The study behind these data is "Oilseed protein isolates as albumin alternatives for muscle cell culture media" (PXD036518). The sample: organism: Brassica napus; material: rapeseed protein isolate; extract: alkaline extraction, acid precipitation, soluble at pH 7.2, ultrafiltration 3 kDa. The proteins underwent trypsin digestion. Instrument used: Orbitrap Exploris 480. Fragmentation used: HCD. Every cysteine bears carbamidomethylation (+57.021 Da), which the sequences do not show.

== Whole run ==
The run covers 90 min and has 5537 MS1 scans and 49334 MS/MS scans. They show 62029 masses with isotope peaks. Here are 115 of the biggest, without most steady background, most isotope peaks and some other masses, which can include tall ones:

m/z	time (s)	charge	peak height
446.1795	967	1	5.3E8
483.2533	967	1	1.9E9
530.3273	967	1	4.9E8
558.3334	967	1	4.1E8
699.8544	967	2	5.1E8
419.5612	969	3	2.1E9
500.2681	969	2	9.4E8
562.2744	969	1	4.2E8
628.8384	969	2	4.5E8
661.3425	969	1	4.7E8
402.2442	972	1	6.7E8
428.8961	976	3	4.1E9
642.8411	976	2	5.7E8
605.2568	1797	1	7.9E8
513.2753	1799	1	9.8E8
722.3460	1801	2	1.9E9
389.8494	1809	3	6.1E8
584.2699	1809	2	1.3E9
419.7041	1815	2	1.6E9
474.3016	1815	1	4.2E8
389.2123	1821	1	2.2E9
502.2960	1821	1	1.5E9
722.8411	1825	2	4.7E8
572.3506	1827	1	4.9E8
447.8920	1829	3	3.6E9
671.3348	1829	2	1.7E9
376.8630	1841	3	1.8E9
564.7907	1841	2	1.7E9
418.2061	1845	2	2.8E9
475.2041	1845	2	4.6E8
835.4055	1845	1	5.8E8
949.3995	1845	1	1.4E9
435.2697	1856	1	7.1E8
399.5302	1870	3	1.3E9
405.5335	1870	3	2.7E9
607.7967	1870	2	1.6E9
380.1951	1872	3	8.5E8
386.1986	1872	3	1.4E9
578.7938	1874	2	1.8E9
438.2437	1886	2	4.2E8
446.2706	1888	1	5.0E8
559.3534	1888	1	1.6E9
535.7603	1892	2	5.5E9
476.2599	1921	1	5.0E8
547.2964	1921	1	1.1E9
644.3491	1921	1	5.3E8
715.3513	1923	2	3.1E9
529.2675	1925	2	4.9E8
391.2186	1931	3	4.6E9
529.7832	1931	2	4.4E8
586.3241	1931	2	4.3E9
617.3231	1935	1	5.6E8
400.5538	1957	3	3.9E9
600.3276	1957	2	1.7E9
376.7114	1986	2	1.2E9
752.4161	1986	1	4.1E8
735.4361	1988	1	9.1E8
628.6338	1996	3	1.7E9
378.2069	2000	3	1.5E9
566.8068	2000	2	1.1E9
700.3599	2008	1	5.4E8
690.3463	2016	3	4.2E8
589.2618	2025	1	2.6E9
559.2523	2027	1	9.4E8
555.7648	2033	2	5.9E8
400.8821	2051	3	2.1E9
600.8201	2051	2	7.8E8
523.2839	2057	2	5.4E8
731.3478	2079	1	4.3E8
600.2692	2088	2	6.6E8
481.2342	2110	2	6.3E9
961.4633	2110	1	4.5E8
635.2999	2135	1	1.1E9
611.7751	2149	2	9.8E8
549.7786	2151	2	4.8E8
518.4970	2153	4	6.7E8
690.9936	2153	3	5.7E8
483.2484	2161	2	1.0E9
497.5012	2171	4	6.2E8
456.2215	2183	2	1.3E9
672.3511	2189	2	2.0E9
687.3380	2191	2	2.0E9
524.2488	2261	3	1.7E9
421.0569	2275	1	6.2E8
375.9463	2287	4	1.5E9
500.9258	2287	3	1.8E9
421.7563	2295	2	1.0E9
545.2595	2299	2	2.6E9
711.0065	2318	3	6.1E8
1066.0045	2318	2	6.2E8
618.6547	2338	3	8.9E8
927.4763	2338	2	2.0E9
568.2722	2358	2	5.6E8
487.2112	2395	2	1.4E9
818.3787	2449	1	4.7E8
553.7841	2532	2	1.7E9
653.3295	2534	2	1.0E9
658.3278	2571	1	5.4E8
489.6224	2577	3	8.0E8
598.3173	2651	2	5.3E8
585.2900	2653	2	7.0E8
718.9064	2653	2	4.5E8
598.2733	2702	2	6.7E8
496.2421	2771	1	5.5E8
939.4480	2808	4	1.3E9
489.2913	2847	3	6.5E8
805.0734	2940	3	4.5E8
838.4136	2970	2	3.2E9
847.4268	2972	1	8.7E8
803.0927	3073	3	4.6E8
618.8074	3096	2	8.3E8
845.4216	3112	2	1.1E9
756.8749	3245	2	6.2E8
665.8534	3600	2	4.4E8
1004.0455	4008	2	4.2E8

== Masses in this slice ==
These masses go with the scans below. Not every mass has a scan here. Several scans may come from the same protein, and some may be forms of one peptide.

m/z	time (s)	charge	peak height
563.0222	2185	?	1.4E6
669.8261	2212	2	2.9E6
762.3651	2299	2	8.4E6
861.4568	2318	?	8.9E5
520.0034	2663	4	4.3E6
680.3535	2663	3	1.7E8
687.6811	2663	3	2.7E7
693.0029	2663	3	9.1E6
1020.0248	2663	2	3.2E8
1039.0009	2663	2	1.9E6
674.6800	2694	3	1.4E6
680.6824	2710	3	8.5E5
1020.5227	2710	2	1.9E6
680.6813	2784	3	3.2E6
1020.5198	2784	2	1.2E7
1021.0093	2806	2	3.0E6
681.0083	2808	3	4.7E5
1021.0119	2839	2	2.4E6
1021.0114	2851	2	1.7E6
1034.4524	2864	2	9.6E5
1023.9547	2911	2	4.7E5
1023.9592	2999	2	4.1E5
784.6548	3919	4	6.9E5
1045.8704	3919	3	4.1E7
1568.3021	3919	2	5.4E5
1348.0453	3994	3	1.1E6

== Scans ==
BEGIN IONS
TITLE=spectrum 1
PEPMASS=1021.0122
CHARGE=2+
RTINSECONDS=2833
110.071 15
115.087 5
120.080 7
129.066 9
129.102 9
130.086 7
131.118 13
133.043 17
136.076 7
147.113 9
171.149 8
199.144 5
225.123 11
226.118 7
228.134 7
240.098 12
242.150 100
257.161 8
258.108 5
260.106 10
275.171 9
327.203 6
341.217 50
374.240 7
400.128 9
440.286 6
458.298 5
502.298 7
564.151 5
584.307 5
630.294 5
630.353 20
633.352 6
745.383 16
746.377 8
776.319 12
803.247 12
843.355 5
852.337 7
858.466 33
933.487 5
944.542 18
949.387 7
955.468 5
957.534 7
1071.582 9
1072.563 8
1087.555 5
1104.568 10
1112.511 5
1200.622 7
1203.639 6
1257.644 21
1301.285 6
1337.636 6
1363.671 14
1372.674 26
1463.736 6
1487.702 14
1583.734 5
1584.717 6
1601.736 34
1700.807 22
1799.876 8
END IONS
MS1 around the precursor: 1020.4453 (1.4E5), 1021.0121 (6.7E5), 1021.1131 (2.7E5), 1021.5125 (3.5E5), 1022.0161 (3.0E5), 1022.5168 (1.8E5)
Peak identities: 129.102 -> y1-H2O+ | 130.086 -> y1-NH3+ | 147.113 -> y1+ | 171.149 -> internal VV-CO | 199.144 -> internal VV | 225.123 -> b2-NH3+ | 228.134 -> internal QV | 242.150 -> b2+ | 257.161 -> y2-H2O+ | 275.171 -> y2+ | 327.203 -> internal QVV | 341.217 -> b3+ | 374.240 -> y3+ | 440.286 -> b4+ | 502.298 -> y4+ | 630.353 -> y5+ | 745.383 -> y6+ | 858.466 -> y7+ | 955.468 -> y17-H2O++ | 957.534 -> y8+ | 1072.563 -> y9+ | 1200.622 -> y10+ | 1257.644 -> y11+ | 1372.674 -> y12+ | 1487.702 -> y13+ | 1583.734 -> y14-H2O+ | 1584.717 -> y14-NH3+ | 1601.736 -> y14+ | 1700.807 -> y15+ | 1799.876 -> y16+
Suggested sequence: IQVVNDN(deam)GQN(deam)VLDQQVQK (0.75); alternatively IQVVNDN(deam)GQ(deam)NVLDQQVQK (0.25)
The doubt is over which residue is modified.

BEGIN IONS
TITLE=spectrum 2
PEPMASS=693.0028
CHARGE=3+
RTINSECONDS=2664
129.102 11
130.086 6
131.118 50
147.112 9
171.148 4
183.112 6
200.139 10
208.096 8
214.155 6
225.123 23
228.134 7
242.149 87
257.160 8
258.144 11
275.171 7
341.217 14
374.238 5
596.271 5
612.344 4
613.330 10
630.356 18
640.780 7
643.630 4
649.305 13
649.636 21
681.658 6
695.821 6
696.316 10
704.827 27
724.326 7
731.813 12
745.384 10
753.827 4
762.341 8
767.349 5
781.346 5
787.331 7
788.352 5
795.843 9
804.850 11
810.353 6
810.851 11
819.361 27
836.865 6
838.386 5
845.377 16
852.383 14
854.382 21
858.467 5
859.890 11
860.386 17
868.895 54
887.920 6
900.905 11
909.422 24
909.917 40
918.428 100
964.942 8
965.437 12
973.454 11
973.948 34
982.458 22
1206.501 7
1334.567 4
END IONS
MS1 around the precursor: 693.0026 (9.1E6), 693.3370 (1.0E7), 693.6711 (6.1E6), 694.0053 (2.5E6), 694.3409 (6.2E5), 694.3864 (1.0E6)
Peak identities: 129.102 -> y1-H2O+ | 130.086 -> y1-NH3+ | 147.112 -> y1+ | 200.139 -> internal QV-CO | 214.155 -> a2+ | 225.123 -> b2-NH3+ | 228.134 -> internal QV | 242.149 -> b2+ | 257.160 -> y2-H2O+ | 258.144 -> y2-NH3+ | 275.171 -> y2+ | 341.217 -> b3+ | 374.238 -> y3+ | 613.330 -> y5-NH3+ | 630.356 -> y5+ | 745.384 -> y6+ | 753.827 -> y13-NH3++ | 762.341 -> y13++ | 810.353 -> y14-H2O++ | 810.851 -> y14-NH3++ | 819.361 -> y14++ | 858.467 -> y7+ | 859.890 -> y15-H2O++ | 860.386 -> y15-NH3++ | 868.895 -> y15++ | 909.422 -> y16-H2O++ | 909.917 -> y16-NH3++ | 918.428 -> y16++ | 973.454 -> y17-H2O++ | 973.948 -> y17-NH3++ | 982.458 -> y17++
Suggested sequence: IQVVNDNGQNVLDQQVQK plus a calcium ion in place of two protons (+37.947 Da), site not determined (0.90)

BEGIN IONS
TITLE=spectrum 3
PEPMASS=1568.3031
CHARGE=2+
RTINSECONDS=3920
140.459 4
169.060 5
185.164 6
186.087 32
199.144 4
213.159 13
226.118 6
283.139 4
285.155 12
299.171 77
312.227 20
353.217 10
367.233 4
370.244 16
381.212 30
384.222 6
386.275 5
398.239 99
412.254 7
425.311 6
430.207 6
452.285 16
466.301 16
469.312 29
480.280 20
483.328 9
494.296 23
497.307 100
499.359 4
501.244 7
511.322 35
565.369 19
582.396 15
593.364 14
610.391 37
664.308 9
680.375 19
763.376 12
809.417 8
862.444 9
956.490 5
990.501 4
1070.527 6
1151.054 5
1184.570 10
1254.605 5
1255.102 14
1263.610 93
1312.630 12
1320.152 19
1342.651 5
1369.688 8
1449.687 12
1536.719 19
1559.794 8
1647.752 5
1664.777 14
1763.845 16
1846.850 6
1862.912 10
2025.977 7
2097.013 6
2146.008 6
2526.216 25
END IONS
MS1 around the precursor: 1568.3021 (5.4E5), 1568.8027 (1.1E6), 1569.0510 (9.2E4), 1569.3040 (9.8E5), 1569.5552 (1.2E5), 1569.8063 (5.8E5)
Peak identities: 169.060 -> b2-NH3+ | 185.164 -> internal LV-CO | 186.087 -> b2+ | 199.144 -> internal VV | 213.159 -> internal LV | 226.118 -> internal PQ | 283.139 -> internal PQG | 299.171 -> b3+ | 312.227 -> internal LVV | 370.244 -> a4+ | 381.212 -> y3+ | 398.239 -> b4+ | 425.311 -> internal LVVI | 430.207 -> internal PQGF | 469.312 -> a5+ | 480.280 -> b5-NH3+ | 494.296 -> y4+ | 497.307 -> b5+ | 501.244 -> internal PQGFA | 582.396 -> a6+ | 593.364 -> b6-NH3+ | 610.391 -> b6+ | 664.308 -> internal PQGFAY | 680.375 -> y5+ | 809.417 -> y6+ | 956.490 -> y7+ | 1070.527 -> y8+ | 1151.054 -> y19++ | 1184.570 -> y9+ | 1254.605 -> y21-H2O++ | 1255.102 -> y21-NH3++ | 1263.610 -> y21++ | 1312.630 -> y10+ | 1320.152 -> y22++ | 1369.688 -> y23++ | 1449.687 -> y11+ | 1536.719 -> y12+ | 1559.794 -> p-NH3++ | 1647.752 -> y13-NH3+ | 1664.777 -> y13+ | 1763.845 -> y14+ | 1862.912 -> y15+ | 2025.977 -> y16+ | 2097.013 -> y17+ | 2526.216 -> y21+
Suggested sequence: GQLVVIPQGFAYVVQSHQNNFEWISFK (0.99)

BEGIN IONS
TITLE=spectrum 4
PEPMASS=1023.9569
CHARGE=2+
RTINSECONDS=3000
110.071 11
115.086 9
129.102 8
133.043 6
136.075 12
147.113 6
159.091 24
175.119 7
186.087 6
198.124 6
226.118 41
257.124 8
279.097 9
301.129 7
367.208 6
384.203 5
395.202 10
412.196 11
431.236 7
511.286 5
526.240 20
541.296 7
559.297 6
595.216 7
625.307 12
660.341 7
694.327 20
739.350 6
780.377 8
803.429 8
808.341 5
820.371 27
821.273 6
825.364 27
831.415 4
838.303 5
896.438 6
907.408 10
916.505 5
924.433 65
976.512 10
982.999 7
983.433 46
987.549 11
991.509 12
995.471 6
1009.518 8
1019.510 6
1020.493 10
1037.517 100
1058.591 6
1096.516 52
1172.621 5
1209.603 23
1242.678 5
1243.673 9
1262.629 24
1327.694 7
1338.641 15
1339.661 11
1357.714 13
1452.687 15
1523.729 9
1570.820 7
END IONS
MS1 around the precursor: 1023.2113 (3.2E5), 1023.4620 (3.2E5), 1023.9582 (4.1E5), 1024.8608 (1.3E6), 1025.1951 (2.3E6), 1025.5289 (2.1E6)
Peak identities: 133.043 -> Imm-C(cam) | 136.075 -> Imm-Y | 175.119 -> y1+ | 257.124 -> internal GQA | 279.097 -> b2+ | 431.236 -> y4+ | 559.297 -> y5+ | 595.216 -> b5+ | 660.341 -> y6+ | 820.371 -> y7+ | 821.273 -> b7-NH3+ | 838.303 -> b7+ | 983.433 -> y8+ | 1096.516 -> y9+ | 1209.603 -> y10+ | 1338.641 -> y11+ | 1452.687 -> y12+ | 1523.729 -> y13+
Suggested sequence: YN(deam)MNANEILYCTQGQAR (0.95)

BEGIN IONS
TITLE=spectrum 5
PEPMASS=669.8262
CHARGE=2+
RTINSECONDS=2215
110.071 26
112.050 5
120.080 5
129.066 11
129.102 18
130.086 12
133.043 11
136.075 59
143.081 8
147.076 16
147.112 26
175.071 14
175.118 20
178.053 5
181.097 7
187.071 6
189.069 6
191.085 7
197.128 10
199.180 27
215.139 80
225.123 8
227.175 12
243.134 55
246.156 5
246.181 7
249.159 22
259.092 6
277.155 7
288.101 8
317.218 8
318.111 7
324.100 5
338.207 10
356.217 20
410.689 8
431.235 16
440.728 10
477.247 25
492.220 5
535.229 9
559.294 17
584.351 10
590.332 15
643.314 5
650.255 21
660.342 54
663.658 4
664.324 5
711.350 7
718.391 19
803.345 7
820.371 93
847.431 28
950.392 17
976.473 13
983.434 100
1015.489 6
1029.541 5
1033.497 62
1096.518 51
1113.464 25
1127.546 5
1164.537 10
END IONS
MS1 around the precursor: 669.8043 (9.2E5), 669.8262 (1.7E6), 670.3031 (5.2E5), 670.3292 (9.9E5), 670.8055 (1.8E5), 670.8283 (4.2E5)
Against scan 4, the neutral mass is about 708.26 Da lighter. The peaks in common include that scan's y1+, y4+, y5+, y6+, y7+, y8+ and y9+.
Peak identities: 133.043 -> Imm-C(cam) | 136.075 -> Imm-Y | 175.118 -> y1+ | 199.180 -> internal IL-CO | 215.139 -> a2+ | 225.123 -> b2-H2O+ | 227.175 -> internal IL | 243.134 -> b2+ | 246.156 -> y2+ | 249.159 -> internal LY-CO | 277.155 -> internal LY | 324.100 -> internal YC | 338.207 -> b3-H2O+ | 356.217 -> b3+ | 410.689 -> y7++ | 431.235 -> y4+ | 492.220 -> y8++ | 559.294 -> y5+ | 643.314 -> y6-NH3+ | 660.342 -> y6+ | 803.345 -> y7-NH3+ | 820.371 -> y7+ | 983.434 -> y8+ | 1096.518 -> y9+ | 1164.537 -> b10+
Suggested sequence: EILYCTQGQAR (0.99)

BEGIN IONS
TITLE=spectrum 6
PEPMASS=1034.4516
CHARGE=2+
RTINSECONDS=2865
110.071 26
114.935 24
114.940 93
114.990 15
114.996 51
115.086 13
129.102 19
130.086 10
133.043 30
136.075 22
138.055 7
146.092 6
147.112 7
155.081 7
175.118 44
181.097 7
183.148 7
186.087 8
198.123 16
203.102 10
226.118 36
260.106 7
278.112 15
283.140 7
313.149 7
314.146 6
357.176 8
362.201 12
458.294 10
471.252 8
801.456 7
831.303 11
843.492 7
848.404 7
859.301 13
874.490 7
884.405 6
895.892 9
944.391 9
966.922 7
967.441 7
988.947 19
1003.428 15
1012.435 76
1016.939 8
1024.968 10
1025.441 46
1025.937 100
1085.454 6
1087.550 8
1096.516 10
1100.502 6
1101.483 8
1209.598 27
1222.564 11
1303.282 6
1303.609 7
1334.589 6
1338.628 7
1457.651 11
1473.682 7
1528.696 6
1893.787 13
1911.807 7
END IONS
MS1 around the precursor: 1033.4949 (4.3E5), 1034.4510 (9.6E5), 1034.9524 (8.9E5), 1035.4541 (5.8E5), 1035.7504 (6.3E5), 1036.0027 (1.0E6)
Peak identities: 133.043 -> Imm-C(cam) | 136.075 -> Imm-Y | 175.118 -> y1+ | 260.106 -> b2-H2O+ | 278.112 -> b2+ | 314.146 -> internal QGQ | 831.303 -> a7+ | 859.301 -> b7+ | 895.892 -> y15++ | 944.391 -> y16-NH3++ | 1025.441 -> p-H2O++ | 1025.937 -> p-NH3++ | 1085.454 -> b9+ | 1096.516 -> y9+ | 1209.598 -> y10+ | 1457.651 -> y12-NH3+ | 1528.696 -> y13-NH3+ | 1893.787 -> b16+
Suggested sequence: YNMNANEILYCTQGQAR plus a sodium ion in place of a proton (+21.982 Da), site not determined (0.30); alternatively another sequence or form (0.70)

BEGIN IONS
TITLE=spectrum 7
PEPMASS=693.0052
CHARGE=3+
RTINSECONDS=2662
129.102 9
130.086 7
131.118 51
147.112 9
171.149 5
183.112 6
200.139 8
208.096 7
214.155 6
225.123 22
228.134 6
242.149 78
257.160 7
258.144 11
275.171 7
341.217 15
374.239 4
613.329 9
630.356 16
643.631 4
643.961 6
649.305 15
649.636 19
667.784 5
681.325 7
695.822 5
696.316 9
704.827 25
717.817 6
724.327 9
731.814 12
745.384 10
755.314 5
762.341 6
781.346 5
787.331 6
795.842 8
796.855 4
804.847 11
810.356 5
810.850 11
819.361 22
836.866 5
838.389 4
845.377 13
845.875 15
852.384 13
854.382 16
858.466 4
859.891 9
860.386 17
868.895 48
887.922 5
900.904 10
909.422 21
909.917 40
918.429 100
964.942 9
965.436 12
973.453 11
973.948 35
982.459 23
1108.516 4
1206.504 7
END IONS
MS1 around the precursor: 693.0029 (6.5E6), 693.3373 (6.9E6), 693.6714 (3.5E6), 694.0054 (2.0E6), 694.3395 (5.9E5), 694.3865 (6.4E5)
Peak identities: nothing assigned
Suggested sequence: no reliable match

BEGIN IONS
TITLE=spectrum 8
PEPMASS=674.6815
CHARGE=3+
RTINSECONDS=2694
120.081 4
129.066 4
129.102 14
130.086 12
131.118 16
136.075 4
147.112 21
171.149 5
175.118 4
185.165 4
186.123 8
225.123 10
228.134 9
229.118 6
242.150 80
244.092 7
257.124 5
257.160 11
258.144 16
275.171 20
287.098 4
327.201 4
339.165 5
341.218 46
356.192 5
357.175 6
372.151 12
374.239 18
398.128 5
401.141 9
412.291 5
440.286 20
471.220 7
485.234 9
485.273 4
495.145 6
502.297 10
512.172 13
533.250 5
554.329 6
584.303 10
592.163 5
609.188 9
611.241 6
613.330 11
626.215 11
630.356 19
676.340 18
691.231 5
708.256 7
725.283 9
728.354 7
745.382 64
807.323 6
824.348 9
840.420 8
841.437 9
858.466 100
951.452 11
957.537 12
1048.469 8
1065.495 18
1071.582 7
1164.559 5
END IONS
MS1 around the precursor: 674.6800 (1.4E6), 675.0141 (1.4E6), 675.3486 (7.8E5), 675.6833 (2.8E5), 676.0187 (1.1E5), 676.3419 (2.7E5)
Relative to scan 2, the neutral mass is about 54.96 Da lighter. The peaks in common include that scan's b2+, b3+, y1+, y2+, y3+, y5+, y6+ and y7+.
Peak identities: 129.102 -> y1-H2O+ | 130.086 -> y1-NH3+ | 147.112 -> y1+ | 225.123 -> b2-NH3+ | 228.134 -> internal QV | 229.118 -> internal LD | 242.150 -> b2+ | 244.092 -> internal DQ | 257.124 -> internal QQ | 257.160 -> y2-H2O+ | 258.144 -> y2-NH3+ | 275.171 -> y2+ | 287.098 -> internal DNG | 327.201 -> internal QVV | 341.218 -> b3+ | 356.192 -> internal QQV | 357.175 -> internal LDQ | 372.151 -> internal DQQ | 374.239 -> y3+ | 398.128 -> internal DNGQ(-nh3) | 401.141 -> internal NDNG | 412.291 -> a4+ | 440.286 -> b4+ | 471.220 -> internal DQQV | 485.234 -> internal LDQQ | 485.273 -> y4-NH3+ | 502.297 -> y4+ | 554.329 -> b5+ | 613.330 -> y5-NH3+ | 630.356 -> y5+ | 728.354 -> y6-NH3+ | 745.382 -> y6+ | 840.420 -> b8+ | 841.437 -> y7-NH3+ | 858.466 -> y7+ | 951.452 -> b9+ | 957.537 -> y8+ | 1048.469 -> b10-NH3+ | 1065.495 -> b10+ | 1071.582 -> y9+ | 1164.559 -> b11+
Suggested sequence: IQVVNDNGQ(-nh3)NVLDQQVQK (0.50); alternatively IQVVNDN(-nh3)GQNVLDQQVQK (0.15); alternatively another sequence or form (0.35)
The doubt is over which residue is modified.

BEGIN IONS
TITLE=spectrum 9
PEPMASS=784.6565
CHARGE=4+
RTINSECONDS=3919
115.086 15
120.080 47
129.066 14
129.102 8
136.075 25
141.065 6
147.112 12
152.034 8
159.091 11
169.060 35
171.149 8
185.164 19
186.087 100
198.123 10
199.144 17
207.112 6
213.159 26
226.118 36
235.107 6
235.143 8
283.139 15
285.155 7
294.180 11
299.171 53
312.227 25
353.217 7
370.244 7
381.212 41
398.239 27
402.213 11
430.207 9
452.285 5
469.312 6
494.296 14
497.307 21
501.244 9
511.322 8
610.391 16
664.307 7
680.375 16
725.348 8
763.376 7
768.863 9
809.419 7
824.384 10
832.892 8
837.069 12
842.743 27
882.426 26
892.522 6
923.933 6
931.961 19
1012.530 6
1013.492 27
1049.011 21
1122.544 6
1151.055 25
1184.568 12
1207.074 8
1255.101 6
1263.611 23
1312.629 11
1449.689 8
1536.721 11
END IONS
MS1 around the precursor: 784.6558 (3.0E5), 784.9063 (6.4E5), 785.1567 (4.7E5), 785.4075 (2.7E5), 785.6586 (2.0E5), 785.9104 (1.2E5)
Same neutral mass as scan 3, at another charge and at about the same time. Recurring here: scan 3's y5+, y6+, y9+, y10+, y11+, y12+, y19++ and y21++.
Peak identities: 120.080 -> Imm-F | 129.102 -> y1-H2O+ | 136.075 -> Imm-Y | 147.112 -> y1+ | 159.091 -> Imm-W | 169.060 -> b2-NH3+ | 171.149 -> internal VV-CO | 185.164 -> internal LV-CO | 186.087 -> b2+ | 198.123 -> internal PQ-CO | 199.144 -> internal VV | 207.112 -> internal AY-CO | 213.159 -> internal LV | 226.118 -> internal PQ | 235.107 -> internal AY | 283.139 -> internal PQG | 294.180 -> y2+ | 299.171 -> b3+ | 312.227 -> internal LVV | 370.244 -> a4+ | 381.212 -> y3+ | 398.239 -> b4+ | 430.207 -> internal PQGF | 469.312 -> a5+ | 494.296 -> y4+ | 497.307 -> b5+ | 501.244 -> internal PQGFA | 610.391 -> b6+ | 664.307 -> internal PQGFAY | 680.375 -> y5+ | 725.348 -> y11++ | 768.863 -> y12++ | 809.419 -> y6+ | 824.384 -> y13-NH3++ | 832.892 -> y13++ | 842.743 -> y21+++ | 882.426 -> y14++ | 892.522 -> b9+ | 931.961 -> y15++ | 1013.492 -> y16++ | 1049.011 -> y17++ | 1122.544 -> y18++ | 1151.055 -> y19++ | 1184.568 -> y9+ | 1255.101 -> y21-NH3++ | 1263.611 -> y21++ | 1312.629 -> y10+ | 1449.689 -> y11+ | 1536.721 -> y12+
Suggested sequence: GQLVVIPQGFAYVVQSHQNNFEWISFK (0.99)

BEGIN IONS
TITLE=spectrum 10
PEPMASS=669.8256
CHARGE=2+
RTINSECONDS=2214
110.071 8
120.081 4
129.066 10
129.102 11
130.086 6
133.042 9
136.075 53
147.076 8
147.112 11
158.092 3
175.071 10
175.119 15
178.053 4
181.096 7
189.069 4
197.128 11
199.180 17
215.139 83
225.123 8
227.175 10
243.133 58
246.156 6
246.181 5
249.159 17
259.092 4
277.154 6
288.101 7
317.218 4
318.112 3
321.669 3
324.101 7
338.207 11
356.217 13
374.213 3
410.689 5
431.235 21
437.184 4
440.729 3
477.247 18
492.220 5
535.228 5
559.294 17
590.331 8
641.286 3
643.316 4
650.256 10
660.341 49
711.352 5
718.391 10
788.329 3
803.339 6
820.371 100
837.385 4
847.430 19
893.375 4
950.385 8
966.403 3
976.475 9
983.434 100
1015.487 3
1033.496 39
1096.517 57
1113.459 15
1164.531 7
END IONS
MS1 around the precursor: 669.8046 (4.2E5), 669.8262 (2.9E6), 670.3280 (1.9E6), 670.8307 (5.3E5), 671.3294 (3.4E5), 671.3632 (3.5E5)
Same precursor as scan 5 and at about the same time. Recurring here: scan 5's y4+, y5+, y6+, y7+, y7++, y8+, y8++ and y9+.
Peak identities: 133.042 -> Imm-C(cam) | 136.075 -> Imm-Y | 158.092 -> y1-NH3+ | 175.119 -> y1+ | 199.180 -> internal IL-CO | 215.139 -> a2+ | 225.123 -> b2-H2O+ | 227.175 -> internal IL | 243.133 -> b2+ | 246.156 -> y2+ | 249.159 -> internal LY-CO | 277.154 -> internal LY | 321.669 -> y6-H2O++ | 324.101 -> internal YC | 338.207 -> b3-H2O+ | 356.217 -> b3+ | 374.213 -> y3+ | 410.689 -> y7++ | 431.235 -> y4+ | 437.184 -> internal LYC | 492.220 -> y8++ | 559.294 -> y5+ | 643.316 -> y6-NH3+ | 660.341 -> y6+ | 803.339 -> y7-NH3+ | 820.371 -> y7+ | 966.403 -> y8-NH3+ | 983.434 -> y8+ | 1096.517 -> y9+ | 1164.531 -> b10+
Suggested sequence: EILYCTQGQAR (0.99)

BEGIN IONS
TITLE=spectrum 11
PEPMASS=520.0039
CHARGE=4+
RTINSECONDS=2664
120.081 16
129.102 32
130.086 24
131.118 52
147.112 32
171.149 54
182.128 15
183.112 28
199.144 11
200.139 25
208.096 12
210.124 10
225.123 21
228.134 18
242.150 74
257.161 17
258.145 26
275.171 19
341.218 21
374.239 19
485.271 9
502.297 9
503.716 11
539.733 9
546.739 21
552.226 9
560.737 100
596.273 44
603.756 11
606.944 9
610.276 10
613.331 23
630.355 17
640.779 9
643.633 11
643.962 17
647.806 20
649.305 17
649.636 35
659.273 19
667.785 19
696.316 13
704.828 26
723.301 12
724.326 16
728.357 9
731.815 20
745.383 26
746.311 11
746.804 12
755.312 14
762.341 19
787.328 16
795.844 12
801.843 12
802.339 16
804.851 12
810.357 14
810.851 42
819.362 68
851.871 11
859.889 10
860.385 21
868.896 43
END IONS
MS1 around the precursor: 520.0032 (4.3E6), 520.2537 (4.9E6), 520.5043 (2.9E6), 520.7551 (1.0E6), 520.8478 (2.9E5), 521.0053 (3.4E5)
The same neutral mass and time as scan 2, whose b3+, y2+, y3+, y5+, y6+, y13++, y14++ and y15++ are here too. So it is probably the same peptide, though this scan can't settle it alone.
Peak identities: nothing assigned
Suggested sequence: unassigned

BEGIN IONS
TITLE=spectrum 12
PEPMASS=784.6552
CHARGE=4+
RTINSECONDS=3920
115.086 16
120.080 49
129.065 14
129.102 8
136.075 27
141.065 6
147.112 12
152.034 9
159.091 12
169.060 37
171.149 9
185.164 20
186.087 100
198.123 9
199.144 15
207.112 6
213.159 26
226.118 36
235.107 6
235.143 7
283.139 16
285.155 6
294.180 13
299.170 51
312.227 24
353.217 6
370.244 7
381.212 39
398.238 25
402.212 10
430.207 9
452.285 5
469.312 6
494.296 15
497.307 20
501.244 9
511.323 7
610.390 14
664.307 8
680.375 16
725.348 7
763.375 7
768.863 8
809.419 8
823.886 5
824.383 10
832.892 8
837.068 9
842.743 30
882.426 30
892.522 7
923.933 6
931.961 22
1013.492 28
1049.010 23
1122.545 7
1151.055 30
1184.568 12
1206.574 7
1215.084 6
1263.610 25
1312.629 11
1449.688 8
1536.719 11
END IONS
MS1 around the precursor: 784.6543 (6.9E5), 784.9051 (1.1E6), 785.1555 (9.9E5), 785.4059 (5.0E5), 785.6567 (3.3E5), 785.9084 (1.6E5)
The same neutral mass as scan 3, in a different charge state and at about the same time. Recurring here: scan 3's y5+, y6+, y9+, y10+, y11+, y12+, y19++ and y21++.
Peak identities: 120.080 -> Imm-F | 129.102 -> y1-H2O+ | 136.075 -> Imm-Y | 147.112 -> y1+ | 159.091 -> Imm-W | 169.060 -> b2-NH3+ | 171.149 -> internal VV-CO | 185.164 -> internal LV-CO | 186.087 -> b2+ | 198.123 -> internal PQ-CO | 199.144 -> internal VV | 207.112 -> internal AY-CO | 213.159 -> internal LV | 226.118 -> internal PQ | 235.107 -> internal AY | 283.139 -> internal PQG | 294.180 -> y2+ | 299.170 -> b3+ | 312.227 -> internal LVV | 370.244 -> a4+ | 381.212 -> y3+ | 398.238 -> b4+ | 430.207 -> internal PQGF | 469.312 -> a5+ | 494.296 -> y4+ | 497.307 -> b5+ | 501.244 -> internal PQGFA | 610.390 -> b6+ | 664.307 -> internal PQGFAY | 680.375 -> y5+ | 725.348 -> y11++ | 768.863 -> y12++ | 809.419 -> y6+ | 823.886 -> y13-H2O++ | 824.383 -> y13-NH3++ | 832.892 -> y13++ | 842.743 -> y21+++ | 882.426 -> y14++ | 892.522 -> b9+ | 931.961 -> y15++ | 1013.492 -> y16++ | 1049.010 -> y17++ | 1122.545 -> y18++ | 1151.055 -> y19++ | 1184.568 -> y9+ | 1206.574 -> y20-NH3++ | 1215.084 -> y20++ | 1263.610 -> y21++ | 1312.629 -> y10+ | 1449.688 -> y11+ | 1536.719 -> y12+
Suggested sequence: GQLVVIPQGFAYVVQSHQNNFEWISFK (0.99)

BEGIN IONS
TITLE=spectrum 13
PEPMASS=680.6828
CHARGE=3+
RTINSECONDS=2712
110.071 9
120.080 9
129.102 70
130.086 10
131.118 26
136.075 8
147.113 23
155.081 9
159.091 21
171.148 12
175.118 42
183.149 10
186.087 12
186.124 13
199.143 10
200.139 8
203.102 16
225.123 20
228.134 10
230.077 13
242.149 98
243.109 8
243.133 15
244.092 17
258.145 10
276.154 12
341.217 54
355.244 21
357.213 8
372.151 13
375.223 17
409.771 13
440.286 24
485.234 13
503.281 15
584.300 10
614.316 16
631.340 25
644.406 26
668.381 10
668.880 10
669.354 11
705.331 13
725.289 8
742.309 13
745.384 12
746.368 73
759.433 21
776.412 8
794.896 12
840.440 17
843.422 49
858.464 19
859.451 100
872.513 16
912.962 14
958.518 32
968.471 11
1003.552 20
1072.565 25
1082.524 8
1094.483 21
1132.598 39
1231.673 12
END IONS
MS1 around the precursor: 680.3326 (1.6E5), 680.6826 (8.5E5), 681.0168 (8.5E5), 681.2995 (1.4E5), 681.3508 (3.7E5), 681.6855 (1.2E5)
Compared with scan 2, this peptide measures about 36.96 Da lighter. Recurring here: scan 2's b2+, b3+ and y1+.
Peak identities: 129.102 -> y1-H2O+ | 130.086 -> y1-NH3+ | 147.113 -> y1+ | 171.148 -> internal VV-CO | 186.087 -> internal GQ | 199.143 -> internal VV | 200.139 -> internal QV-CO | 225.123 -> b2-NH3+ | 228.134 -> internal QV | 230.077 -> internal ND | 242.149 -> b2+ | 243.109 -> internal QN | 244.092 -> internal DQ | 258.145 -> y2-H2O+ | 276.154 -> y2+ | 341.217 -> b3+ | 357.213 -> y3-H2O+ | 372.151 -> internal DQQ | 375.223 -> y3+ | 440.286 -> b4+ | 485.234 -> internal LDQQ | 503.281 -> y4+ | 614.316 -> y5-NH3+ | 631.340 -> y5+ | 669.354 -> b6+ | 746.368 -> y6+ | 859.451 -> y7+ | 958.518 -> y8+ | 968.471 -> b9+ | 1072.565 -> y9+ | 1082.524 -> b10+
Suggested sequence: IQVVNDNGQNVLDQQVQ(deam)K (0.99)

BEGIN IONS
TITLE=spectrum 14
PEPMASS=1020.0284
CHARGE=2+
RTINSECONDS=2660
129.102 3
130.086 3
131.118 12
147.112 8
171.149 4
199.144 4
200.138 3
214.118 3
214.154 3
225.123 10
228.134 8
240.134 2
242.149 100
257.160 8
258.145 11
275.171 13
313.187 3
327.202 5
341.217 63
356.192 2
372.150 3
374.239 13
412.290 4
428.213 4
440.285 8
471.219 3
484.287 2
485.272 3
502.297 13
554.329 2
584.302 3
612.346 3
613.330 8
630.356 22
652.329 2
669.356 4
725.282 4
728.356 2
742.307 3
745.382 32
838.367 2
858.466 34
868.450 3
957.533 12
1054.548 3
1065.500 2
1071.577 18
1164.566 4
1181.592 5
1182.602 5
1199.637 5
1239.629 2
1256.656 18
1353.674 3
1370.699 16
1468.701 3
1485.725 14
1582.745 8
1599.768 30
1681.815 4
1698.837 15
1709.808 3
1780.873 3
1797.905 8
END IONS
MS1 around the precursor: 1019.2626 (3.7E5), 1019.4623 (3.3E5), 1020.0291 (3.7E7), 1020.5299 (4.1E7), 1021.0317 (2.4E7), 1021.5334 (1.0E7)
Against scan 13, the neutral mass is about 0.98 Da lighter. Shared peaks include scan 13's b2+, b3+, b4+, b6+ and y1+. Shifted by that mass: scan 13's y2+ to 275.171, y3+ to 374.239, y4+ to 502.297, y5+ to 630.356, y6+ to 745.382.
Peak identities: 129.102 -> y1-H2O+ | 130.086 -> y1-NH3+ | 147.112 -> y1+ | 171.149 -> internal VV-CO | 199.144 -> internal VV | 200.138 -> internal QV-CO | 214.118 -> internal VN | 214.154 -> a2+ | 225.123 -> b2-NH3+ | 228.134 -> internal QV | 242.149 -> b2+ | 257.160 -> y2-H2O+ | 258.145 -> y2-NH3+ | 275.171 -> y2+ | 313.187 -> internal VVN | 327.202 -> internal QVV | 341.217 -> b3+ | 356.192 -> internal QQV | 372.150 -> internal DQQ | 374.239 -> y3+ | 412.290 -> a4+ | 428.213 -> internal VVND | 440.285 -> b4+ | 471.219 -> internal DQQV | 484.287 -> y4-H2O+ | 485.272 -> y4-NH3+ | 502.297 -> y4+ | 554.329 -> b5+ | 613.330 -> y5-NH3+ | 630.356 -> y5+ | 652.329 -> b6-NH3+ | 669.356 -> b6+ | 728.356 -> y6-NH3+ | 745.382 -> y6+ | 858.466 -> y7+ | 957.533 -> y8+ | 1054.548 -> y9-NH3+ | 1065.500 -> b10-NH3+ | 1071.577 -> y9+ | 1164.566 -> b11-NH3+ | 1181.592 -> b11+ | 1182.602 -> y10-NH3+ | 1199.637 -> y10+ | 1239.629 -> y11-NH3+ | 1256.656 -> y11+ | 1353.674 -> y12-NH3+ | 1370.699 -> y12+ | 1468.701 -> y13-NH3+ | 1485.725 -> y13+ | 1582.745 -> y14-NH3+ | 1599.768 -> y14+ | 1681.815 -> y15-NH3+ | 1698.837 -> y15+ | 1780.873 -> y16-NH3+ | 1797.905 -> y16+
Suggested sequence: IQVVNDNGQNVLDQQVQK (0.99)

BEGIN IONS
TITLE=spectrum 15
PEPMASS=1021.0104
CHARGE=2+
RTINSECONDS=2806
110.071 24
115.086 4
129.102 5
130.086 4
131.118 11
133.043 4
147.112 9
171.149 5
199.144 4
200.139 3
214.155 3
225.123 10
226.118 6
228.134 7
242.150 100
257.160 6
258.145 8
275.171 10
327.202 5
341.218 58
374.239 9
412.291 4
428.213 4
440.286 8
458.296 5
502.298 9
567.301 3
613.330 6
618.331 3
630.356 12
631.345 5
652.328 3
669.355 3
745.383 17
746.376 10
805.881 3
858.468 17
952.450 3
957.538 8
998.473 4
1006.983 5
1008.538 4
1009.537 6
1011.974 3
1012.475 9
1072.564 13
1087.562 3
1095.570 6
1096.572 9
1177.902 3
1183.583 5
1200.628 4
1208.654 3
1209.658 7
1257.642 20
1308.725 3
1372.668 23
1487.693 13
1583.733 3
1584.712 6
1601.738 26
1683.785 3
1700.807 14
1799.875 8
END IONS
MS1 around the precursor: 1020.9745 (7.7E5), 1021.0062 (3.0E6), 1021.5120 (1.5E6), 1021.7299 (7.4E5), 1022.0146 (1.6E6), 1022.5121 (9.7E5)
Compared with scan 13, the neutral mass is about 0.98 Da heavier. Recurring here: that scan's b2+, b3+, b4+, b6+, y1+ and y9+.
Peak identities: 129.102 -> y1-H2O+ | 130.086 -> y1-NH3+ | 147.112 -> y1+ | 171.149 -> internal VV-CO | 199.144 -> internal VV | 200.139 -> internal QV-CO | 214.155 -> a2+ | 225.123 -> b2-NH3+ | 228.134 -> internal QV | 242.150 -> b2+ | 257.160 -> y2-H2O+ | 258.145 -> y2-NH3+ | 275.171 -> y2+ | 327.202 -> internal QVV | 341.218 -> b3+ | 374.239 -> y3+ | 412.291 -> a4+ | 428.213 -> internal VVND | 440.286 -> b4+ | 502.298 -> y4+ | 613.330 -> y5-NH3+ | 630.356 -> y5+ | 652.328 -> b6-NH3+ | 669.355 -> b6+ | 745.383 -> y6+ | 858.468 -> y7+ | 957.538 -> y8+ | 1072.564 -> y9+ | 1183.583 -> y10-NH3+ | 1200.628 -> y10+ | 1257.642 -> y11+ | 1372.668 -> y12+ | 1487.693 -> y13+ | 1583.733 -> y14-H2O+ | 1584.712 -> y14-NH3+ | 1601.738 -> y14+ | 1683.785 -> y15-NH3+ | 1700.807 -> y15+ | 1799.875 -> y16+
Suggested sequence: IQVVNDN(deam)GQN(deam)VLDQQVQK (0.98)

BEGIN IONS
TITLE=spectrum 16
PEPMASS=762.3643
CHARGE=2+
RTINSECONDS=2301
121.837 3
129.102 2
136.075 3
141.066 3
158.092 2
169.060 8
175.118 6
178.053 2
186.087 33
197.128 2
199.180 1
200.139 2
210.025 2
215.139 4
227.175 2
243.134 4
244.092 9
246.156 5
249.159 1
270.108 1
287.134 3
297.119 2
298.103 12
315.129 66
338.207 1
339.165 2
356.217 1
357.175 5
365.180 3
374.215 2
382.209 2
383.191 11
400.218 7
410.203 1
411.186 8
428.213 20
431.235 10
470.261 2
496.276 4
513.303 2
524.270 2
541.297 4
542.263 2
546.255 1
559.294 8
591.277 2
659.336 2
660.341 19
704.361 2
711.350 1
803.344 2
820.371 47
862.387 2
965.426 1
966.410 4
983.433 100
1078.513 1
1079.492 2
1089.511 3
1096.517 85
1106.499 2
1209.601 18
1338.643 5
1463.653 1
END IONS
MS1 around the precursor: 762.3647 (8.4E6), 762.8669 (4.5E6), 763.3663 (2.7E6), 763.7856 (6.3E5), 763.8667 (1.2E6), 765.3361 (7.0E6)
Against scan 5, the neutral mass is about 185.08 Da heavier. The peaks in common include that scan's y1+, y2+, y4+, y5+, y6+, y7+, y8+ and y9+. Shifted by that mass: scan 5's b2+ to 428.213 (b4+ here), b3+ to 541.297 (b5+ here).
Peak identities: 136.075 -> Imm-Y | 158.092 -> a2+ | 169.060 -> b2-NH3+ | 175.118 -> y1+ | 186.087 -> b2+ | 199.180 -> internal IL-CO | 215.139 -> internal EI-CO | 227.175 -> internal IL | 243.134 -> internal EI | 244.092 -> internal NE | 246.156 -> y2+ | 287.134 -> a3+ | 297.119 -> b3-H2O+ | 298.103 -> b3-NH3+ | 315.129 -> b3+ | 338.207 -> internal EIL-H2O | 339.165 -> internal NEI-H2O | 356.217 -> internal EIL | 357.175 -> internal NEI | 374.215 -> y3+ | 400.218 -> a4+ | 410.203 -> b4-H2O+ | 411.186 -> b4-NH3+ | 428.213 -> b4+ | 431.235 -> y4+ | 470.261 -> internal NEIL | 513.303 -> a5+ | 524.270 -> b5-NH3+ | 541.297 -> b5+ | 542.263 -> y5-NH3+ | 559.294 -> y5+ | 660.341 -> y6+ | 704.361 -> b6+ | 803.344 -> y7-NH3+ | 820.371 -> y7+ | 966.410 -> y8-NH3+ | 983.433 -> y8+ | 1078.513 -> y9-H2O+ | 1079.492 -> y9-NH3+ | 1096.517 -> y9+ | 1209.601 -> y10+ | 1338.643 -> y11+
Suggested sequence: ANEILYCTQGQAR (0.99)

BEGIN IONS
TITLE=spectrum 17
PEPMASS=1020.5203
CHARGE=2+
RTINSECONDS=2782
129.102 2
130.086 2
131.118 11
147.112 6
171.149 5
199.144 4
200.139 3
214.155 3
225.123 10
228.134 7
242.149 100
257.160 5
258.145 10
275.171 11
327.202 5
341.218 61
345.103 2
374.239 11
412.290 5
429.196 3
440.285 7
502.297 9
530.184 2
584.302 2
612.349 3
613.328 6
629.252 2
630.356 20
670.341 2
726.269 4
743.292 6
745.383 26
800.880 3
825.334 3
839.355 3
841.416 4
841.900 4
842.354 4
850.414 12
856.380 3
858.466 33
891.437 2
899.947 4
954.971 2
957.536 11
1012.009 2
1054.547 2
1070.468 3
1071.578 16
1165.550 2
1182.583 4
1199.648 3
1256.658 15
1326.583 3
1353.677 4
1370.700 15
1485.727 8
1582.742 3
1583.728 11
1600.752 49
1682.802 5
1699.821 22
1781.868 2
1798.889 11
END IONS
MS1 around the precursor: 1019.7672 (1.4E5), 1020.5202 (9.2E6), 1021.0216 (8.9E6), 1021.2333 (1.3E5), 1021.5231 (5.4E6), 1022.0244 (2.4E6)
The same neutral mass as scan 13, at another charge. A modification may sit on another residue here, which would move the fragments between the two sites. Shared peaks include scan 13's b2+, b3+, b4+ and y1+.
Peak identities: 129.102 -> y1-H2O+ | 130.086 -> y1-NH3+ | 147.112 -> y1+ | 171.149 -> internal VV-CO | 199.144 -> internal VV | 200.139 -> internal QV-CO | 214.155 -> a2+ | 225.123 -> b2-NH3+ | 228.134 -> internal QV | 242.149 -> b2+ | 257.160 -> y2-H2O+ | 258.145 -> y2-NH3+ | 275.171 -> y2+ | 327.202 -> internal QVV | 341.218 -> b3+ | 345.103 -> internal N(deam)DN | 374.239 -> y3+ | 412.290 -> a4+ | 429.196 -> internal VVN(deam)D | 440.285 -> b4+ | 502.297 -> y4+ | 613.328 -> y5-NH3+ | 630.356 -> y5+ | 670.341 -> b6+ | 745.383 -> y6+ | 800.880 -> y14++ | 841.900 -> y15-NH3++ | 850.414 -> y15++ | 858.466 -> y7+ | 891.437 -> y16-NH3++ | 899.947 -> y16++ | 954.971 -> y17-H2O++ | 957.536 -> y8+ | 1012.009 -> p-NH3++ | 1054.547 -> y9-NH3+ | 1071.578 -> y9+ | 1165.550 -> b11-NH3+ | 1182.583 -> b11+ | 1256.658 -> y11+ | 1353.677 -> y12-NH3+ | 1370.700 -> y12+ | 1485.727 -> y13+ | 1582.742 -> y14-H2O+ | 1583.728 -> y14-NH3+ | 1600.752 -> y14+ | 1682.802 -> y15-NH3+ | 1699.821 -> y15+ | 1781.868 -> y16-NH3+ | 1798.889 -> y16+
Suggested sequence: IQVVN(deam)DNGQNVLDQQVQK (0.99)

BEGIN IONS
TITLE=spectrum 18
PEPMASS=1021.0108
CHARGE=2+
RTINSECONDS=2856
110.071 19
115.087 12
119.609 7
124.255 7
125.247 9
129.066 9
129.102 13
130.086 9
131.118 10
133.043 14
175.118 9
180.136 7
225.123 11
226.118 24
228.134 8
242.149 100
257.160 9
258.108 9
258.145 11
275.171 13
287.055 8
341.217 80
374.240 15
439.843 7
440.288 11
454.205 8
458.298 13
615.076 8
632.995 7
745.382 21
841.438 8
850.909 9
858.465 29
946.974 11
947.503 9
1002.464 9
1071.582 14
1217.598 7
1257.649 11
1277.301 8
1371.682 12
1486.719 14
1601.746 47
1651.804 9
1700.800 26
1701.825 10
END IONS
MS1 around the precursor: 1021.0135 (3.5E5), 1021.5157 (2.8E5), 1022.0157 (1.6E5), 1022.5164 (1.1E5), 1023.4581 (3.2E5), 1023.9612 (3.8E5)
The same precursor as scan 15. A modification may sit on another residue here, which would move the fragments between the two sites. Shared peaks include scan 15's b4+, y2+, y3+, y6+, y7+, y11+, y14+ and y15+.
Peak identities: 129.102 -> y1-H2O+ | 130.086 -> y1-NH3+ | 225.123 -> b2-NH3+ | 228.134 -> internal QV | 242.149 -> b2+ | 257.160 -> y2-H2O+ | 258.145 -> y2-NH3+ | 275.171 -> y2+ | 341.217 -> b3+ | 374.240 -> y3+ | 440.288 -> b4+ | 745.382 -> y6+ | 841.438 -> y7-NH3+ | 850.909 -> y15++ | 858.465 -> y7+ | 1071.582 -> y9+ | 1257.649 -> y11+ | 1371.682 -> y12+ | 1486.719 -> y13+ | 1601.746 -> y14+ | 1700.800 -> y15+
Suggested sequence: IQVVN(deam)DNGQ(deam)NVLDQQVQK (0.50); alternatively IQVVN(deam)DN(deam)GQNVLDQQVQK (0.45)
The doubt is over which residue is modified.

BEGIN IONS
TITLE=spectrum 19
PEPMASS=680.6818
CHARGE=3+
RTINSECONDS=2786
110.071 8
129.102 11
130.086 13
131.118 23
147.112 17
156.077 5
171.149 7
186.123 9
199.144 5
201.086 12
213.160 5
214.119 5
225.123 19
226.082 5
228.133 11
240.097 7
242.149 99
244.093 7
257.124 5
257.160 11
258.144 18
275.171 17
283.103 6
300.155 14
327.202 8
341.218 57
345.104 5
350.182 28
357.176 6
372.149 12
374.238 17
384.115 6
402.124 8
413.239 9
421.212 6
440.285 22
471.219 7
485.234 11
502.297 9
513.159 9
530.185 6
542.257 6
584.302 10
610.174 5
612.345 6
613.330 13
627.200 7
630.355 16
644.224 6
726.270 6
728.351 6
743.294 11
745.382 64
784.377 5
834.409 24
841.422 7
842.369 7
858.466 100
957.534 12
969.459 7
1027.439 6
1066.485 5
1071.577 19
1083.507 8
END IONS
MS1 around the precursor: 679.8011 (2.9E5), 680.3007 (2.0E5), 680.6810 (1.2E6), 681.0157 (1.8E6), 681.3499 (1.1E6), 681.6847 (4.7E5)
The same neutral mass as scan 17, in a different charge state and at about the same time. A modification may sit on another residue here, which would move the fragments between the two sites. Shared peaks include scan 17's y2+, y3+, y4+, y5+, y6+, y7+, y8+ and y9+.
Peak identities: 129.102 -> y1-H2O+ | 130.086 -> y1-NH3+ | 147.112 -> y1+ | 171.149 -> internal VV-CO | 186.123 -> internal VN-CO | 199.144 -> internal VV | 213.160 -> internal VL | 214.119 -> internal VN | 225.123 -> b2-NH3+ | 228.133 -> internal QV | 242.149 -> b2+ | 244.093 -> internal DQ | 257.124 -> internal QQ | 257.160 -> y2-H2O+ | 258.144 -> y2-NH3+ | 275.171 -> y2+ | 327.202 -> internal QVV | 341.218 -> b3+ | 345.104 -> internal NDN(deam) | 357.176 -> internal LDQ | 372.149 -> internal DQQ | 374.238 -> y3+ | 402.124 -> internal NDN(deam)G | 440.285 -> b4+ | 471.219 -> internal DQQV | 485.234 -> internal LDQQ | 502.297 -> y4+ | 613.330 -> y5-NH3+ | 630.355 -> y5+ | 728.351 -> y6-NH3+ | 745.382 -> y6+ | 784.377 -> b7+ | 858.466 -> y7+ | 957.534 -> y8+ | 969.459 -> b9+ | 1066.485 -> b10-NH3+ | 1071.577 -> y9+ | 1083.507 -> b10+
Suggested sequence: IQVVNDN(deam)GQNVLDQQVQK (0.85); alternatively IQVVN(deam)DNGQNVLDQQVQK (0.10)
The doubt is over which residue is modified.

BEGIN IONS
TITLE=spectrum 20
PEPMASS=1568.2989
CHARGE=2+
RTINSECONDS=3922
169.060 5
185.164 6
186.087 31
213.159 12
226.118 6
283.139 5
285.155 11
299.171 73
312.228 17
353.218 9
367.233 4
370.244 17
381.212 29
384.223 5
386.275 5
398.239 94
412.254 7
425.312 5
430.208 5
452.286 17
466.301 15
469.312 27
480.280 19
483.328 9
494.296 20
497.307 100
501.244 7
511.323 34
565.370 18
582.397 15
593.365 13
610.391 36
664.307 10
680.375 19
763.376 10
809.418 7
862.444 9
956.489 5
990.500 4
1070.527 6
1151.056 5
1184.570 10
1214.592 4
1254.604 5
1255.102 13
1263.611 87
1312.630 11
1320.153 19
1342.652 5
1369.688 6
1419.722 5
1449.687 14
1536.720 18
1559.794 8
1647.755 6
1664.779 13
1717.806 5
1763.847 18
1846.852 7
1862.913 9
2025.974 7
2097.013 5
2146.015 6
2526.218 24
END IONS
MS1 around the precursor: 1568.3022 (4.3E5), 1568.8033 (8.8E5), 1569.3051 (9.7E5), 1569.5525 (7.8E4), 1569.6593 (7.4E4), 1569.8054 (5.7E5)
Same precursor as scan 3 and at about the same time. The peaks in common include that scan's y15+, y16+, y17+, y19++, y21+, y21++, y22++ and y23++.
Peak identities: 169.060 -> b2-NH3+ | 185.164 -> internal LV-CO | 186.087 -> b2+ | 213.159 -> internal LV | 226.118 -> internal PQ | 283.139 -> internal PQG | 299.171 -> b3+ | 312.228 -> internal LVV | 370.244 -> a4+ | 381.212 -> y3+ | 398.239 -> b4+ | 425.312 -> internal LVVI | 430.208 -> internal PQGF | 469.312 -> a5+ | 480.280 -> b5-NH3+ | 494.296 -> y4+ | 497.307 -> b5+ | 501.244 -> internal PQGFA | 582.397 -> a6+ | 593.365 -> b6-NH3+ | 610.391 -> b6+ | 664.307 -> internal PQGFAY | 680.375 -> y5+ | 809.418 -> y6+ | 956.489 -> y7+ | 1070.527 -> y8+ | 1151.056 -> y19++ | 1184.570 -> y9+ | 1254.604 -> y21-H2O++ | 1255.102 -> y21-NH3++ | 1263.611 -> y21++ | 1312.630 -> y10+ | 1320.153 -> y22++ | 1369.688 -> y23++ | 1449.687 -> y11+ | 1536.720 -> y12+ | 1559.794 -> p-NH3++ | 1647.755 -> y13-NH3+ | 1664.779 -> y13+ | 1763.847 -> y14+ | 1862.913 -> y15+ | 2025.974 -> y16+ | 2097.013 -> y17+ | 2526.218 -> y21+
Suggested sequence: GQLVVIPQGFAYVVQSHQNNFEWISFK (0.99)

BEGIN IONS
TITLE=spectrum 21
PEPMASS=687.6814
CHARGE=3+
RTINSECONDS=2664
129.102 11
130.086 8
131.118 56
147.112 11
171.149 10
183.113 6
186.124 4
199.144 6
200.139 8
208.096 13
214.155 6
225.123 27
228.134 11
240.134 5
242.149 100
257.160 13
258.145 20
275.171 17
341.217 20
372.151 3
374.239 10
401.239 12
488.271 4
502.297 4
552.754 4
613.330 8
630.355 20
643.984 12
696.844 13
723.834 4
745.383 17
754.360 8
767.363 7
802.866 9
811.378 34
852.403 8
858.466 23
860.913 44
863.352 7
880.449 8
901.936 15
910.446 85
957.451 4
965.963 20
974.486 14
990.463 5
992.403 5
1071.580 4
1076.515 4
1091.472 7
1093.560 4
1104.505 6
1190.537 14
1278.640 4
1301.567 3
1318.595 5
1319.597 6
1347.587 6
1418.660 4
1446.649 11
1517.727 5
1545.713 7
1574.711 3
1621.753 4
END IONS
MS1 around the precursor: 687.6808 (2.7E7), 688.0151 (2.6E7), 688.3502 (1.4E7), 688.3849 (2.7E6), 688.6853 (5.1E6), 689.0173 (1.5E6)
Peak identities: nothing assigned
Suggested sequence: not identified

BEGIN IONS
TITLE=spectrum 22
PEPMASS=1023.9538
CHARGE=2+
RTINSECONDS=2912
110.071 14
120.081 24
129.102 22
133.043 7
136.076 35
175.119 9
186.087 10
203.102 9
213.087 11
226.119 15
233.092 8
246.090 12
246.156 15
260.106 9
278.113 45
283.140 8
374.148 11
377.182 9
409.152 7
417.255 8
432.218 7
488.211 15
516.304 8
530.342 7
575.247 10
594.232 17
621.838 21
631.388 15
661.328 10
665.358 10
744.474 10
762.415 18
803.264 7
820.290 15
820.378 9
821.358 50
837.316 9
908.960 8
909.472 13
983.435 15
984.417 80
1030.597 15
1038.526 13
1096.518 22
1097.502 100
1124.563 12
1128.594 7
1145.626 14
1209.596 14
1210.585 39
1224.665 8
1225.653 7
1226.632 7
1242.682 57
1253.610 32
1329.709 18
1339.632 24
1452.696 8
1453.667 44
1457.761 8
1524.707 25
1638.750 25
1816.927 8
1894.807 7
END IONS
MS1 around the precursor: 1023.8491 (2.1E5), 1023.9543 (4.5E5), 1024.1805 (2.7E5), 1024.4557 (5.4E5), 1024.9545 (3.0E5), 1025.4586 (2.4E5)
Peak identities: 133.043 -> Imm-C(cam) | 136.076 -> Imm-Y | 175.119 -> y1+ | 186.087 -> internal NA | 246.090 -> internal NM | 246.156 -> y2+ | 278.113 -> b2+ | 409.152 -> b3+ | 432.218 -> y4+ | 594.232 -> b5+ | 661.328 -> y6+ | 820.290 -> b7-NH3+ | 821.358 -> y7+ | 837.316 -> b7+ | 984.417 -> y8+ | 1097.502 -> y9+ | 1210.585 -> y10+ | 1339.632 -> y11+ | 1453.667 -> y12+ | 1524.707 -> y13+ | 1638.750 -> y14+
Suggested sequence: YNMNANEILYCTQGQ(deam)AR (0.95)

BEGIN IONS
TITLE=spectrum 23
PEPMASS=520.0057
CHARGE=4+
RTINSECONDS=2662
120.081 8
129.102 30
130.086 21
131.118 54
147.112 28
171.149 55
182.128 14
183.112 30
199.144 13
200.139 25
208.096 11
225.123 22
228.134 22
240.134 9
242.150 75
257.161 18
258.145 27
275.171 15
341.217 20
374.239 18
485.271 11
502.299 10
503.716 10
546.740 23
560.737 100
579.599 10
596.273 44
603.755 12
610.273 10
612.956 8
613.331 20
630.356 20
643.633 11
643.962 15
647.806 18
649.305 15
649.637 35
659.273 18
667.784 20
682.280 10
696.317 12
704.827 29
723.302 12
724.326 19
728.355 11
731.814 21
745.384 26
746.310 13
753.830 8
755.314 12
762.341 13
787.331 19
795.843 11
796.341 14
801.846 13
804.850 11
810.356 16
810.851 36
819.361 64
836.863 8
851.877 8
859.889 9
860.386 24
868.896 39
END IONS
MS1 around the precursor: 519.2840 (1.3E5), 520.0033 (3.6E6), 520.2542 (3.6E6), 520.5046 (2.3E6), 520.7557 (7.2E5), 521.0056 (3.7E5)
Peak identities: nothing assigned
Suggested sequence: unidentified

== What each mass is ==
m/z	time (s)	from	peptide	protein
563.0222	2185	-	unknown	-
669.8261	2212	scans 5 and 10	EILYCTQGQAR	CRU1
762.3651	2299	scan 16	ANEILYCTQGQAR	CRU1
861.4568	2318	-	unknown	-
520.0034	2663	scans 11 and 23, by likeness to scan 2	IQVVNDNGQNVLDQQVQK, carrying a calcium ion in place of two protons (+37.947 Da) at an undetermined site	CRU1
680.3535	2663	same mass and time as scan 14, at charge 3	IQVVNDNGQNVLDQQVQK	CRU1
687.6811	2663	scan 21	unknown	-
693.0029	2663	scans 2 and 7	IQVVNDNGQNVLDQQVQK with a calcium ion in place of two protons (+37.947 Da); the site is not settled	CRU1
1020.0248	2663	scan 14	IQVVNDNGQNVLDQQVQK	CRU1
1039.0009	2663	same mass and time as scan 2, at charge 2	IQVVNDNGQNVLDQQVQK plus a calcium ion in place of two protons (+37.947 Da), site not determined	CRU1
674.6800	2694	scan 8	IQVVNDNGQ(-nh3)NVLDQQVQK (uncertain)	CRU1, if the peptide is right
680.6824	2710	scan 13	IQVVNDNGQNVLDQQVQ(deam)K	CRU1
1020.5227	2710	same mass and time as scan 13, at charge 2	IQVVNDNGQNVLDQQVQ(deam)K	CRU1
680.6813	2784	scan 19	IQVVNDN(deam)GQNVLDQQVQK (site uncertain)	CRU1
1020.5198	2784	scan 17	IQVVN(deam)DNGQNVLDQQVQK	CRU1
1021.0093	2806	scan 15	IQVVNDN(deam)GQN(deam)VLDQQVQK	CRU1
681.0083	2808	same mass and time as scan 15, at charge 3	IQVVNDN(deam)GQN(deam)VLDQQVQK	CRU1
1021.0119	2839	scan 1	IQVVNDN(deam)GQN(deam)VLDQQVQK (site uncertain)	CRU1
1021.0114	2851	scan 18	IQVVN(deam)DNGQ(deam)NVLDQQVQK (site uncertain)	CRU1
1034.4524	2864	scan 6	YNMNANEILYCTQGQAR with a sodium ion in place of a proton (+21.982 Da); the site is not settled (only a guess)	CRU1, if the peptide is right
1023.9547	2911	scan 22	YNMNANEILYCTQGQ(deam)AR	CRU1
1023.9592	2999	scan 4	YN(deam)MNANEILYCTQGQAR	CRU1
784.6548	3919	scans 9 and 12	GQLVVIPQGFAYVVQSHQNNFEWISFK	CRU1
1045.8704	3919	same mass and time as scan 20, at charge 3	GQLVVIPQGFAYVVQSHQNNFEWISFK	CRU1
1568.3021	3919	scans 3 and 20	GQLVVIPQGFAYVVQSHQNNFEWISFK	CRU1
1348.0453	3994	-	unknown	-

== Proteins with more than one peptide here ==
- Scans 1, 2, 3, 4, 5, 9, 10, 12, 13, 14, 15, 16, 17, 18, 19, 20 and 22: 5 peptides of Cruciferin CRU1 (CRU1, P33525). These scans cover residues 383-444 of its 509 residues. Scans 6 and 8 may belong here too.